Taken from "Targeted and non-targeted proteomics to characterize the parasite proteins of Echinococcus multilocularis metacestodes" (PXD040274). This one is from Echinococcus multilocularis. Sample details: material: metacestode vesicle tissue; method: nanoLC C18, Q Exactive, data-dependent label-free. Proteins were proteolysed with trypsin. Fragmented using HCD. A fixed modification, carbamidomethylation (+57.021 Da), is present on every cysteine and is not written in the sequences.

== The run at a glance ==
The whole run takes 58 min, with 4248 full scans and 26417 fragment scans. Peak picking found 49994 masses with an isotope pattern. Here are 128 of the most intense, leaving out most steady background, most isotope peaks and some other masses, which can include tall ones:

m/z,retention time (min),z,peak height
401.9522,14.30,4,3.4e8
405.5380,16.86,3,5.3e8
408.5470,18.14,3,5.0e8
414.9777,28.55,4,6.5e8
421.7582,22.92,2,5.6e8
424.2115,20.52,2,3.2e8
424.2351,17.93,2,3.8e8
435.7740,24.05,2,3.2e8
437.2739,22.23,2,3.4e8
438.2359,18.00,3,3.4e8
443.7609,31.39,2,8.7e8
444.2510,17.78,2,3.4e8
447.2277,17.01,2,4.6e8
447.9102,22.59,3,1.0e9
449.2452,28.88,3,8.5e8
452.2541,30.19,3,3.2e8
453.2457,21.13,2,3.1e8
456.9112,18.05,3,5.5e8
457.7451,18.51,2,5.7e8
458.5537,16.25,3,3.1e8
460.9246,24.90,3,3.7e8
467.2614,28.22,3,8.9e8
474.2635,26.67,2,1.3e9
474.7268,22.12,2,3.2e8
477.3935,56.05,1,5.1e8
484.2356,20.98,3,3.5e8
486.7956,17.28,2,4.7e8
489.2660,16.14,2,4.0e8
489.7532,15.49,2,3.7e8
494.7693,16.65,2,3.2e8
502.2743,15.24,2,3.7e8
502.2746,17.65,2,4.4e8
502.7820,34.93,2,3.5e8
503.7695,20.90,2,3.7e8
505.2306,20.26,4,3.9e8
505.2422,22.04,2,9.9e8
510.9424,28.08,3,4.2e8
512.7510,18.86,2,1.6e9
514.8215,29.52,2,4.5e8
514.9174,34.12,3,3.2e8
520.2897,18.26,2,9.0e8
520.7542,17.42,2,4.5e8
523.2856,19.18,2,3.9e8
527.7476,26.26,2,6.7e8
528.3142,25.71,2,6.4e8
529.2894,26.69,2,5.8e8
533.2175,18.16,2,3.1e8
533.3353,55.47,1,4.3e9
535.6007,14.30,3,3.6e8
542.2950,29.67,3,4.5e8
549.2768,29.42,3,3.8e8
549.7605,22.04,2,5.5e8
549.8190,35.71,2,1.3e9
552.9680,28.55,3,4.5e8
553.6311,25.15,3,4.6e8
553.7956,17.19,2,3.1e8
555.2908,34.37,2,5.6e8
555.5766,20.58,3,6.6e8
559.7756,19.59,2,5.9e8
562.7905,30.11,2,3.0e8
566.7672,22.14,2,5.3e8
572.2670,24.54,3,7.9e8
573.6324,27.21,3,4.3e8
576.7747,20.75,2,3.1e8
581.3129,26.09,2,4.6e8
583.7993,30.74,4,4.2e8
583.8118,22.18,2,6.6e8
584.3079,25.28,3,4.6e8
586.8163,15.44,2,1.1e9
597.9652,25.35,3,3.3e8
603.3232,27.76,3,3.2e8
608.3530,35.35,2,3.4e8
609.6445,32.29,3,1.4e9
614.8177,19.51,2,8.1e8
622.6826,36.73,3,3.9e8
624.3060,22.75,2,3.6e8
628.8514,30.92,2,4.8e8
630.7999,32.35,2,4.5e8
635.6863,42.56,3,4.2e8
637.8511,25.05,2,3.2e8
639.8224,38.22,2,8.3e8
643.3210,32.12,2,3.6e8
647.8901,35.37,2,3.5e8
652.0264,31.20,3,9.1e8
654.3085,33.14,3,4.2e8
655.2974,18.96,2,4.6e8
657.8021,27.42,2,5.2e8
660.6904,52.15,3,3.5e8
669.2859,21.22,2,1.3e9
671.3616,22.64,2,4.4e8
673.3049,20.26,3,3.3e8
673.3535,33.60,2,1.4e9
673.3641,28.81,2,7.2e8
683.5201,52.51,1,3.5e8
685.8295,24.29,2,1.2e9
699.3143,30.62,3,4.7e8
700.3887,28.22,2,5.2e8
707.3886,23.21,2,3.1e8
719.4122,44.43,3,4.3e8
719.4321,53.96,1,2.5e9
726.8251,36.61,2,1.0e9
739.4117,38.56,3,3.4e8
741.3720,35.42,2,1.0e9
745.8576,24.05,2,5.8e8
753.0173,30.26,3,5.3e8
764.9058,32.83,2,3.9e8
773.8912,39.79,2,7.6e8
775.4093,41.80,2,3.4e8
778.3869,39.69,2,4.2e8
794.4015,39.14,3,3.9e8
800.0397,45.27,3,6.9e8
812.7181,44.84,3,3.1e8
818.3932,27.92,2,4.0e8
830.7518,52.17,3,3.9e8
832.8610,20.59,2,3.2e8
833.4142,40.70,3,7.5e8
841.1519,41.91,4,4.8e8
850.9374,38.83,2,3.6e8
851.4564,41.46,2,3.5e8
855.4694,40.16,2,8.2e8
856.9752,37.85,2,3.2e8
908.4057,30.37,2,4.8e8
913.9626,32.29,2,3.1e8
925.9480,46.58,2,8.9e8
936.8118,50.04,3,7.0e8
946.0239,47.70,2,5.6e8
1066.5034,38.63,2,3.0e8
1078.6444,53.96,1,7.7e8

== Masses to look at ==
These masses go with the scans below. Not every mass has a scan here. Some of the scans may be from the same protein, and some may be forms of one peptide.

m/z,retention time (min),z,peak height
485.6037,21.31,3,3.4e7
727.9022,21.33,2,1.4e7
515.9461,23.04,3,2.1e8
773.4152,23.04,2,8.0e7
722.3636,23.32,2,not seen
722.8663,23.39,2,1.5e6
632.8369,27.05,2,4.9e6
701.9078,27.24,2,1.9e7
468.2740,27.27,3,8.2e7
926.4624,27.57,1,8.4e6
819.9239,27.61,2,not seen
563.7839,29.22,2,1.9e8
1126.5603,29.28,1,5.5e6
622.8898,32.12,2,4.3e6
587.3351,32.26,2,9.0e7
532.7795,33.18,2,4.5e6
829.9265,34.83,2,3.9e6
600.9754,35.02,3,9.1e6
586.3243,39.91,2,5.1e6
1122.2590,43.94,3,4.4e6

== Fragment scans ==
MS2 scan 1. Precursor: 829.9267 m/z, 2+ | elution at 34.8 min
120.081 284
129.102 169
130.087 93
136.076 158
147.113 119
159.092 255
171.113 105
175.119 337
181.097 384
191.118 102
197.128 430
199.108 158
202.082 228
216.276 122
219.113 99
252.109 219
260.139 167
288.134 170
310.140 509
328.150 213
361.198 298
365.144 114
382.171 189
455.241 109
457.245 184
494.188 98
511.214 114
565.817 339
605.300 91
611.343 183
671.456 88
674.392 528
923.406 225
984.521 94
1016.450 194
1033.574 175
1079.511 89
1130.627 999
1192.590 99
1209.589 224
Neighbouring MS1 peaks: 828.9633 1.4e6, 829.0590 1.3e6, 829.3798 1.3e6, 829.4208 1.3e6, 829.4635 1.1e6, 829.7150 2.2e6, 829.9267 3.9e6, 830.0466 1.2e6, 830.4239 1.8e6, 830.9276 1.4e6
Proposed peptide: SNPTEPPYVPVSMIK (0.90)
Protein: Inner nuclear membrane protein man1 (EmuJ_001188000, A0A068XUB9)
Fragment assignments: 129.102 = y1-H2O | 130.087 = y1-NH3 | 136.076 = Y immonium | 147.113 = y1 | 202.082 = b2 | 310.140 = PTE-H2O internal | 328.150 = PTE internal | 382.171 = b4-H2O | 457.245 = PPYV internal | 511.214 = b5-H2O | 565.817 = y10 2+ | 674.392 = y6 | 1033.574 = y9 | 1130.627 = y10

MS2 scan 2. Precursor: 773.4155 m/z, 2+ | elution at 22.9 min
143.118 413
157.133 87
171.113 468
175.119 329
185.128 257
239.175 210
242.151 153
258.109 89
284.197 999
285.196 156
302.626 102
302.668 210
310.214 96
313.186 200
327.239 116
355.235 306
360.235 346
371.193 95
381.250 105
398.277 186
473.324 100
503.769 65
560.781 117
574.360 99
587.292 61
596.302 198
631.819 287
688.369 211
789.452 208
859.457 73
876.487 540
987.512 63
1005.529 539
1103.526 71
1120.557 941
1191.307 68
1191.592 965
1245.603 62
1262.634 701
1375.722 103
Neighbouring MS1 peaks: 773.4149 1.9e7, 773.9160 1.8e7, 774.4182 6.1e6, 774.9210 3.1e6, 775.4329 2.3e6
Proposed peptide: GLLAADESTNTIGKR (0.99)
Protein: Fructose-bisphosphate aldolase (FBPA, Q9GP32)
Fragment assignments: 143.118 = a2 | 157.133 = LA-CO internal | 171.113 = b2 | 175.119 = y1 | 185.128 = LA internal | 258.109 = AAD internal | 284.197 = b3 | 327.239 = a4 | 355.235 = b4 | 360.235 = y3 | 371.193 = LAAD internal | 473.324 = y4 | 560.781 = y10 2+ | 574.360 = y5 | 587.292 = y11-H2O 2+ | 596.302 = y11 2+ | 631.819 = y12 2+ | 688.369 = y13 2+ | 789.452 = y7 | 859.457 = y8-NH3 | 876.487 = y8 | 987.512 = y9-H2O | 1005.529 = y9 | 1103.526 = y10-NH3 | 1120.557 = y10 | 1191.592 = y11 | 1245.603 = y12-NH3 | 1262.634 = y12 | 1375.722 = y13

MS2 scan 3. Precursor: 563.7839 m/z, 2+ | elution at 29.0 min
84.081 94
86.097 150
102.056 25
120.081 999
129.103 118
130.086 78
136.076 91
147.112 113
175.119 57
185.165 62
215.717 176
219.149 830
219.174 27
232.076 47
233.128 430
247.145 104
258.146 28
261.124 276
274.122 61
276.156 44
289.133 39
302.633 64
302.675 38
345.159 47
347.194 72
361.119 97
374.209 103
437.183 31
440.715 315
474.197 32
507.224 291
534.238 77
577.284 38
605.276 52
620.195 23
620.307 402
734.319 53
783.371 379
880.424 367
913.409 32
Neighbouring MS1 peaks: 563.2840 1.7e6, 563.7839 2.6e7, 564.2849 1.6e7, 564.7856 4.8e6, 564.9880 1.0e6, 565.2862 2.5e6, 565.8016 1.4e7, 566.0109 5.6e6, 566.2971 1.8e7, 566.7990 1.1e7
Proposed peptide: FVPYLCAEK (0.99)
Protein: Fructose-bisphosphate aldolase (FBPA, Q9GP32)
Fragment assignments: 84.081 = K-NH3 immonium | 86.097 = L/I immonium | 102.056 = E immonium | 120.081 = F immonium | 129.103 = y1-H2O | 130.086 = y1-NH3 | 136.076 = Y immonium | 147.112 = y1 | 219.149 = a2 | 232.076 = CA internal | 233.128 = PY-CO internal | 247.145 = b2 | 258.146 = y2-H2O | 261.124 = PY internal | 274.122 = LC internal | 276.156 = y2 | 345.159 = LCA internal | 347.194 = y3 | 361.119 = CAE internal | 374.209 = PYL internal | 437.183 = YLC internal | 440.715 = y7 2+ | 507.224 = y4 | 534.238 = PYLC internal | 605.276 = PYLCA internal | 620.307 = y5 | 734.319 = PYLCAE internal | 783.371 = y6 | 880.424 = y7

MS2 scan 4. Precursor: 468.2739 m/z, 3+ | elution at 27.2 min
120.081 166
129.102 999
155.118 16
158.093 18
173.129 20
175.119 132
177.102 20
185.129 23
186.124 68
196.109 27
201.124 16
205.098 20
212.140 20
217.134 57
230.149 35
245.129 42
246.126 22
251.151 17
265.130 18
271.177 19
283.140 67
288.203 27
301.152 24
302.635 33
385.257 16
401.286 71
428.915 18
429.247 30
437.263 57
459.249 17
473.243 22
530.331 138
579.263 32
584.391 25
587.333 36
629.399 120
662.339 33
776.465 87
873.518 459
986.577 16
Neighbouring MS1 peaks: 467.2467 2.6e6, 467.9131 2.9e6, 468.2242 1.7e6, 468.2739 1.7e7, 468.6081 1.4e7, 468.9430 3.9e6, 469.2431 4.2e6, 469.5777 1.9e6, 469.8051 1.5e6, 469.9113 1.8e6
Proposed peptide: TKDGKPFVELLR (0.98)
Protein: Fructose-bisphosphate aldolase (FBPA, Q9GP32)
Fragment assignments: 120.081 = F immonium | 158.093 = y1-NH3 | 175.119 = y1 | 186.124 = GK internal | 212.140 = b2-H2O | 217.134 = PF-CO internal | 230.149 = b2 | 245.129 = PF internal | 271.177 = y2-NH3 | 288.203 = y2 | 301.152 = KDG internal | 401.286 = y3 | 429.247 = KDGK internal | 437.263 = y7 2+ | 530.331 = y4 | 587.333 = y10 2+ | 629.399 = y5 | 776.465 = y6 | 873.518 = y7

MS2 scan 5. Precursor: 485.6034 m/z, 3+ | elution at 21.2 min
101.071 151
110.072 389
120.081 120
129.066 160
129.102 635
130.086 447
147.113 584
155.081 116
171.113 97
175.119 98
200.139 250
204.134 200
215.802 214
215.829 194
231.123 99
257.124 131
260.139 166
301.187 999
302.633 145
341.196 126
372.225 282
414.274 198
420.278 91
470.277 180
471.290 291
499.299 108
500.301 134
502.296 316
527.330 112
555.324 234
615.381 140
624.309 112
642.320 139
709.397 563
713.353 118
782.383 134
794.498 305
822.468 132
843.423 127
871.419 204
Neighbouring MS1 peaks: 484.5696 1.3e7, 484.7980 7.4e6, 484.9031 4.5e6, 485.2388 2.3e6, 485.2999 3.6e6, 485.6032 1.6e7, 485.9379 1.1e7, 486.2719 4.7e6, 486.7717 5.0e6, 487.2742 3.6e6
Proposed peptide: ELRENASAIVAPGK (0.99)
Protein: Fructose-bisphosphate aldolase (FBPA, Q9GP32)
Fragment assignments: 129.102 = y1-H2O | 130.086 = y1-NH3 | 147.113 = y1 | 204.134 = y2 | 301.187 = y3 | 372.225 = y4 | 471.290 = y5 | 624.309 = b5-H2O | 642.320 = b5 | 713.353 = b6 | 782.383 = b7-H2O | 871.419 = b8

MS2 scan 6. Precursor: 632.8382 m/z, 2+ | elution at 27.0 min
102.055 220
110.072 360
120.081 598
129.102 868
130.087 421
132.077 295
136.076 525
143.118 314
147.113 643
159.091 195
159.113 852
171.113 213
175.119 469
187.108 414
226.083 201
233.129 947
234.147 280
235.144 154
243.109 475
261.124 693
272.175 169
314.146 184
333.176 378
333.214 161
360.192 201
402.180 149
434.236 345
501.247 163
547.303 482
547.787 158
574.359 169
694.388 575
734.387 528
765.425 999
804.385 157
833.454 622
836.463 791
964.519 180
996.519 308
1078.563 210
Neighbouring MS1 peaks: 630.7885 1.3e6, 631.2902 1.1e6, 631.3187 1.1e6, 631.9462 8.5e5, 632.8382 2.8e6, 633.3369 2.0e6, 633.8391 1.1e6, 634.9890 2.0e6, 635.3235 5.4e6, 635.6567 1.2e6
Proposed peptide: SVNQAAFLSATR (0.99)
Protein: Inner nuclear membrane protein man1 (EmuJ_001188000, A0A068XUB9)
Fragment assignments: 120.081 = F immonium | 159.113 = a2 | 175.119 = y1 | 187.108 = b2 | 314.146 = NQA internal | 434.236 = y4 | 694.388 = y6 | 765.425 = y7 | 836.463 = y8 | 964.519 = y9 | 1078.563 = y10

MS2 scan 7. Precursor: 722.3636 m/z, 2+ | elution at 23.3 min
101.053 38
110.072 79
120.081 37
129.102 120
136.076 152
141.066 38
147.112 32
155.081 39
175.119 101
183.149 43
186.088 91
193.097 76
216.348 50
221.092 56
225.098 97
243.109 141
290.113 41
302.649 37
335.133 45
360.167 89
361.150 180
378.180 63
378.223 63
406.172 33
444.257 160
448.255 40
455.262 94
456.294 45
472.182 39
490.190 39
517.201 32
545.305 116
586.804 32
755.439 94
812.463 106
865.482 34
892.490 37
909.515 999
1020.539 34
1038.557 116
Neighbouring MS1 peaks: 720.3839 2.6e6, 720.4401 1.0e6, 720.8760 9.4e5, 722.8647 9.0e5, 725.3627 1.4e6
Proposed peptide: ANGYEPGPITPATR (0.99)
Protein: Inner nuclear membrane protein man1 (EmuJ_001188000, A0A068XUB9)
Fragment assignments: 136.076 = Y immonium | 155.081 = PG internal | 175.119 = y1 | 186.088 = b2 | 193.097 = GY-CO internal | 221.092 = GY internal | 225.098 = b3-H2O | 243.109 = b3 | 335.133 = NGY internal | 378.180 = a4 | 378.223 = y7 2+ | 406.172 = b4 | 444.257 = y4 | 455.262 = y9 2+ | 517.201 = b5-H2O | 545.305 = y5 | 755.439 = y7 | 812.463 = y8 | 892.490 = y9-NH3 | 909.515 = y9 | 1020.539 = y10-H2O | 1038.557 = y10

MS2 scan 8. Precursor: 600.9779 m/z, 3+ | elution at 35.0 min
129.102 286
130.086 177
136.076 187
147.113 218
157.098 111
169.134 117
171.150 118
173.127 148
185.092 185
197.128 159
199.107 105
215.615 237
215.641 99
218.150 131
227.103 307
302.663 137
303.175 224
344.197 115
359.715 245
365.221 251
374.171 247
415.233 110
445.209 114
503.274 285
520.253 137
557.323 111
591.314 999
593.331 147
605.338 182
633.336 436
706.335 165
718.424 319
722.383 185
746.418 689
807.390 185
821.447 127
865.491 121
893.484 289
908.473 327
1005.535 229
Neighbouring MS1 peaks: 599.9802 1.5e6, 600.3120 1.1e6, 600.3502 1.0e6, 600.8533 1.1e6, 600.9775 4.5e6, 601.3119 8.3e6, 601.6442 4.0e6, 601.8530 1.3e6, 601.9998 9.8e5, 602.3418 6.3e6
Proposed peptide: AYRELLFTTDPEFAK (0.99)
Protein: Fructose-bisphosphate aldolase (FBPA, Q9GP32)
Fragment assignments: 129.102 = y1-H2O | 130.086 = y1-NH3 | 136.076 = Y immonium | 147.113 = y1 | 199.107 = PE-CO internal | 218.150 = y2 | 227.103 = PE internal | 365.221 = y3 | 374.171 = PEF internal | 445.209 = PEFA internal | 520.253 = b4 | 591.314 = y5 | 605.338 = a5 | 633.336 = b5 | 706.335 = y6 | 718.424 = a6 | 746.418 = b6 | 807.390 = y7 | 865.491 = a7 | 893.484 = b7

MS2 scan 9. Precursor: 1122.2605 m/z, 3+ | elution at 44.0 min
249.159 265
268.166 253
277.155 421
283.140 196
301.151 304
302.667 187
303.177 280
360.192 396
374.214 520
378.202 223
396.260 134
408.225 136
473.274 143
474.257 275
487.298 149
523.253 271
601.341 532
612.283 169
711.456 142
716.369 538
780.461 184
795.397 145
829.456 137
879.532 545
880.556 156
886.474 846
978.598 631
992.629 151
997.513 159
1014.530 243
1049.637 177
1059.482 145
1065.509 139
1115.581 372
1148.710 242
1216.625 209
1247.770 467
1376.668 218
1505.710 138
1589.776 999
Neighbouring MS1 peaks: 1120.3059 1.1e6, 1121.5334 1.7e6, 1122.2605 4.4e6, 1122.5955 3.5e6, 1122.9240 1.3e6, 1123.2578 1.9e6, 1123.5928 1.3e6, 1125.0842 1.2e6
Proposed peptide: GVLPGIKVDLGVVPLGGTADECTTQGLDNLAQR with an M+1 precursor (0.98)
Protein: Fructose-bisphosphate aldolase (FBPA, Q9GP32)
Fragment assignments: 268.166 = LPG internal | 303.177 = y2 | 374.214 = y3 | 396.260 = PGIK internal | 487.298 = y4 | 601.341 = y5 | 716.369 = y6 | 829.456 = y7 | 879.532 = b9 | 886.474 = y8 | 997.513 = y9-NH3 | 1014.530 = y9 | 1049.637 = b11 | 1115.581 = y10 | 1148.710 = b12 | 1216.625 = y11 | 1247.770 = b13 | 1376.668 = y12 | 1505.710 = y13

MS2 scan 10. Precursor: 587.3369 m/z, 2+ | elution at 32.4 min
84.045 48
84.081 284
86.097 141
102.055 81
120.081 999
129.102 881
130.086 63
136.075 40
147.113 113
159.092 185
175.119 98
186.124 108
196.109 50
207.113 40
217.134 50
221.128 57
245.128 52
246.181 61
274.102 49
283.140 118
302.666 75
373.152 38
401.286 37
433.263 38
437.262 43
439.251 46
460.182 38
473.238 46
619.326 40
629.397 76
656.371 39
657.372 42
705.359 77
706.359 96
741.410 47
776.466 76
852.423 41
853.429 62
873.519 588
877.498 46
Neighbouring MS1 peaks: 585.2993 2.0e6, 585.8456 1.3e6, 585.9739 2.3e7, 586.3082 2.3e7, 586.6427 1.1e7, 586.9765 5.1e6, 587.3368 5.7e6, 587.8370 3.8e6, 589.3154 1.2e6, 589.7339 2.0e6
Against scan 4, the neutral mass is about 229.14 Da lighter. Shared peaks include scan 4's y1, y3, y5, y6, y7 and y7 2+.
Proposed peptide: DGKPFVELLR (0.98)
Protein: Fructose-bisphosphate aldolase (FBPA, Q9GP32)
Fragment assignments: 84.045 = E-H2O immonium | 84.081 = K-NH3 immonium | 86.097 = L/I immonium | 102.055 = E immonium | 120.081 = F immonium | 175.119 = y1 | 186.124 = GK internal | 217.134 = PF-CO internal | 245.128 = PF internal | 283.140 = b3-H2O | 401.286 = y3 | 437.262 = y7 2+ | 473.238 = PFVE internal | 629.397 = y5 | 776.466 = y6 | 873.519 = y7

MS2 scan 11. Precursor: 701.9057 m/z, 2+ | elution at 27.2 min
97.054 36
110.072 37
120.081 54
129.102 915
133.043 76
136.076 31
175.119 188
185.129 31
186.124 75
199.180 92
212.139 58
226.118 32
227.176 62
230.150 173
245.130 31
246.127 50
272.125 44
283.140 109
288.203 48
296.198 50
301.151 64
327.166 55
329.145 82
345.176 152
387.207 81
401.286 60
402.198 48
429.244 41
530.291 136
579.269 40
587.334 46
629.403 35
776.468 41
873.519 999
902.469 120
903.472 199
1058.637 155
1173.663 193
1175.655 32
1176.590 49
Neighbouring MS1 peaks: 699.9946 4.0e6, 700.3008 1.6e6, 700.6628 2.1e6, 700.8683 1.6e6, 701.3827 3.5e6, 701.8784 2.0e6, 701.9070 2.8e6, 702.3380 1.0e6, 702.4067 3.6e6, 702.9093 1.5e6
Same neutral mass as scan 4, in a different charge state and at about the same time. The peaks in common include scan 4's b2, y1, y2, y3, y5, y6, y7 and y10 2+.
Proposed peptide: TKDGKPFVELLR (0.99)
Protein: Fructose-bisphosphate aldolase (FBPA, Q9GP32)
Fragment assignments: 120.081 = F immonium | 175.119 = y1 | 186.124 = GK internal | 199.180 = LL-CO internal | 212.139 = b2-H2O | 227.176 = LL internal | 230.150 = b2 | 245.130 = PF internal | 288.203 = y2 | 301.151 = KDG internal | 327.166 = b3-H2O | 345.176 = b3 | 401.286 = y3 | 402.198 = b4 | 429.244 = KDGK internal | 530.291 = b5 | 587.334 = y10 2+ | 629.403 = y5 | 776.468 = y6 | 873.519 = y7 | 1058.637 = y9 | 1173.663 = y10

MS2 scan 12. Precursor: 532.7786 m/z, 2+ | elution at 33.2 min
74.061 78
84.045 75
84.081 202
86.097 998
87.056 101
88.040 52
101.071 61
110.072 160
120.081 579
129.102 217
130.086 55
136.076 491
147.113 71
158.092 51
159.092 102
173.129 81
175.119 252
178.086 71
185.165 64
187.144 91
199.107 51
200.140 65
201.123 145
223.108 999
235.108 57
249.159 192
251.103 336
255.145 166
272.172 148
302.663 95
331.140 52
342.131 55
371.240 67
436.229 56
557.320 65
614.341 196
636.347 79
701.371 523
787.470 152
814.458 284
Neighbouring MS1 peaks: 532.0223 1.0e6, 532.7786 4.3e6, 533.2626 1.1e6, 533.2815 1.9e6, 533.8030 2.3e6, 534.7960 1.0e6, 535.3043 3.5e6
Proposed peptide: SYLSGWVPR (0.99)
Protein: Inner nuclear membrane protein man1 (EmuJ_001188000, A0A068XUB9)
Fragment assignments: 86.097 = L/I immonium | 136.076 = Y immonium | 158.092 = y1-NH3 | 159.092 = W immonium | 173.129 = LS-CO internal | 175.119 = y1 | 201.123 = LS internal | 223.108 = a2 | 251.103 = b2 | 255.145 = y2-NH3 | 272.172 = y2 | 331.140 = SGW internal | 371.240 = y3 | 557.320 = y4 | 614.341 = y5 | 701.371 = y6 | 814.458 = y7

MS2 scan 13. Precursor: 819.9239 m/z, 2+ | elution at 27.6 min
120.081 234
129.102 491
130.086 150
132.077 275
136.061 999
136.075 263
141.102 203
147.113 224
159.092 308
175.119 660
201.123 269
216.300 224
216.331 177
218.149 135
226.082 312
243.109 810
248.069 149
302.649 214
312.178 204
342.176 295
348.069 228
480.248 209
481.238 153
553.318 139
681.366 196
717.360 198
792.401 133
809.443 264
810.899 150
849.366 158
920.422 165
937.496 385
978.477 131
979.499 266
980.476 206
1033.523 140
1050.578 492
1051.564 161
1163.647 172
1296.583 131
Proposed peptide: EVSCILQQQLQHR (0.99)
Protein: Inner nuclear membrane protein man1 (EmuJ_001188000, A0A068XUB9)
Fragment assignments: 175.119 = y1 | 201.123 = a2 | 312.178 = y2 | 553.318 = y4 | 792.401 = y6-NH3 | 809.443 = y6 | 937.496 = y7 | 1050.578 = y8 | 1163.647 = y9

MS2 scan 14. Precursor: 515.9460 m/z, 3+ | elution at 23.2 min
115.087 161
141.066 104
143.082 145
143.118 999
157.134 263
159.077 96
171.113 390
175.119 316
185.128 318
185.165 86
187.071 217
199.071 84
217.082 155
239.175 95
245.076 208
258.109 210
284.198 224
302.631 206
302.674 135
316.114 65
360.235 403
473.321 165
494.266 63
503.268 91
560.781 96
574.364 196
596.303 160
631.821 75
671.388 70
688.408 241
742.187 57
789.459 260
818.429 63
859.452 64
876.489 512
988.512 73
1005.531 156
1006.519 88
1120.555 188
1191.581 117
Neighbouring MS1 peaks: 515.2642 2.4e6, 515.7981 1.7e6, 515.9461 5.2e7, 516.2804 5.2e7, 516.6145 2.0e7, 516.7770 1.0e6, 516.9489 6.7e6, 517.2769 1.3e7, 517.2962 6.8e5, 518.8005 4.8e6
Same neutral mass as scan 2, in a different charge state and at about the same time. Shared peaks include scan 2's y7, y8, y9, y10, y10 2+, y11, y11 2+ and y12 2+.
Proposed peptide: GLLAADESTNTIGKR (0.99)
Protein: Fructose-bisphosphate aldolase (FBPA, Q9GP32)
Fragment assignments: 115.087 = AA-CO internal | 143.082 = AA internal | 143.118 = a2 | 157.134 = LA-CO internal | 159.077 = AD-CO internal | 171.113 = b2 | 175.119 = y1 | 185.128 = LA internal | 187.071 = AD internal | 199.071 = ES-H2O internal | 217.082 = ES internal | 245.076 = DE internal | 258.109 = AAD internal | 284.198 = b3 | 316.114 = ADE internal | 360.235 = y3 | 473.321 = y4 | 494.266 = y9-H2O 2+ | 503.268 = y9 2+ | 560.781 = y10 2+ | 574.364 = y5 | 596.303 = y11 2+ | 631.821 = y12 2+ | 671.388 = y6-NH3 | 688.408 = y6 | 789.459 = y7 | 859.452 = y8-NH3 | 876.489 = y8 | 988.512 = y9-NH3 | 1005.531 = y9 | 1120.555 = y10 | 1191.581 = y11

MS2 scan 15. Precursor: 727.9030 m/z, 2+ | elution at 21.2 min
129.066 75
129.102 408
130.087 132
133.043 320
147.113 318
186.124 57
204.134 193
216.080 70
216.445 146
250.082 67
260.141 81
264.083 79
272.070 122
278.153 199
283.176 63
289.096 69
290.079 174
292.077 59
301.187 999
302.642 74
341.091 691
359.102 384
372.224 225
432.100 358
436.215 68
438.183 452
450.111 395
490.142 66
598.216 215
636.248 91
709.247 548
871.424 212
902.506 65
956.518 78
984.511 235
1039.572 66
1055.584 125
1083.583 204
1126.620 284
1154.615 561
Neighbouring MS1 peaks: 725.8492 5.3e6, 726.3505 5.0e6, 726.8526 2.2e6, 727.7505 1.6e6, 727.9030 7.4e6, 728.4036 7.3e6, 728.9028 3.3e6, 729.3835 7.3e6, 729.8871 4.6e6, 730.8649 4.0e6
Same neutral mass as scan 5, in a different charge state and at about the same time. The peaks in common include that scan's b8, y1, y2, y3 and y4.
Proposed peptide: ELRENASAIVAPGK (0.90)
Protein: Fructose-bisphosphate aldolase (FBPA, Q9GP32)
Fragment assignments: 129.102 = y1-H2O | 130.087 = y1-NH3 | 147.113 = y1 | 186.124 = y2-H2O | 204.134 = y2 | 283.176 = y3-H2O | 301.187 = y3 | 372.224 = y4 | 436.215 = b8 2+ | 871.424 = b8 | 956.518 = a9 | 984.511 = b9 | 1055.584 = a10 | 1083.583 = b10 | 1126.620 = a11 | 1154.615 = b11

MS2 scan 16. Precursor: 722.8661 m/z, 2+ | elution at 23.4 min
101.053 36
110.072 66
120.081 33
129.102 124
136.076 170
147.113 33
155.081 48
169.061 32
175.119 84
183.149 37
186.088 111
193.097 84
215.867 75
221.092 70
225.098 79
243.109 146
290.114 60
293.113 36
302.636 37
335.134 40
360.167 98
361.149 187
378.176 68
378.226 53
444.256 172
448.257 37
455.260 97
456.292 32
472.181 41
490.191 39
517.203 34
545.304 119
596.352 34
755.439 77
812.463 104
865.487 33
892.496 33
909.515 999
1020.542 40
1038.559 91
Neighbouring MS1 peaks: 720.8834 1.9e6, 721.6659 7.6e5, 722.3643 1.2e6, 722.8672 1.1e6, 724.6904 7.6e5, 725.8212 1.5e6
Proposed peptide: ANGYEPGPITPATR with an M+1 precursor (0.99)
Protein: Inner nuclear membrane protein man1 (EmuJ_001188000, A0A068XUB9)
Fragment assignments: 136.076 = Y immonium | 155.081 = PG internal | 169.061 = b2-NH3 | 175.119 = y1 | 186.088 = b2 | 193.097 = GY-CO internal | 221.092 = GY internal | 225.098 = b3-H2O | 243.109 = b3 | 293.113 = YE internal | 335.134 = NGY internal | 378.226 = y7 2+ | 444.256 = y4 | 455.260 = y9 2+ | 517.203 = b5-H2O | 545.304 = y5 | 755.439 = y7 | 812.463 = y8 | 892.496 = y9-NH3 | 909.515 = y9 | 1020.542 = y10-H2O | 1038.559 = y10

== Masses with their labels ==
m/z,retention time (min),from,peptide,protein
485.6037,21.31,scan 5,ELRENASAIVAPGK,FBPA
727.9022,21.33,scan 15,ELRENASAIVAPGK,FBPA
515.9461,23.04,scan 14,GLLAADESTNTIGKR,FBPA
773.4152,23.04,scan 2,GLLAADESTNTIGKR,FBPA
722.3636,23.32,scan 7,ANGYEPGPITPATR,Inner nuclear membrane protein man1 (A0A068XUB9)
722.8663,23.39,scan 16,ANGYEPGPITPATR with an M+1 precursor,Inner nuclear membrane protein man1 (A0A068XUB9)
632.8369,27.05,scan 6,SVNQAAFLSATR,Inner nuclear membrane protein man1 (A0A068XUB9)
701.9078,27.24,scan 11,TKDGKPFVELLR,FBPA
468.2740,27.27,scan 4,TKDGKPFVELLR,FBPA
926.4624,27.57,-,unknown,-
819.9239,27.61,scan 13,EVSCILQQQLQHR,Inner nuclear membrane protein man1 (A0A068XUB9)
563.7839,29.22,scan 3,FVPYLCAEK,FBPA
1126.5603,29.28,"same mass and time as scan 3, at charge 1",FVPYLCAEK,FBPA
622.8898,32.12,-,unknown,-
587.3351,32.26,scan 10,DGKPFVELLR,FBPA
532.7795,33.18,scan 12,SYLSGWVPR,Inner nuclear membrane protein man1 (A0A068XUB9)
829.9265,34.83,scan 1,SNPTEPPYVPVSMIK,Inner nuclear membrane protein man1 (A0A068XUB9)
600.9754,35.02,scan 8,AYRELLFTTDPEFAK,FBPA
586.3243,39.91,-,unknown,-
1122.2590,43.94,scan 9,GVLPGIKVDLGVVPLGGTADECTTQGLDNLAQR with an M+1 precursor,FBPA

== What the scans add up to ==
- Scans 1, 6, 7, 12, 13 and 16: 5 peptides of Inner nuclear membrane protein man1 (EmuJ_001188000, A0A068XUB9). These scans cover residues 15-28, 74-85, 204-212, 502-514 and 516-530 of its 704 residues.
- Scans 2, 3, 4, 5, 8, 9, 10, 11, 14 and 15: 7 peptides of Fructose-bisphosphate aldolase (FBPA, Q9GP32). These scans cover residues 4-12, 15-43, 58-72, 88-99 and 102-134 of its 363 residues.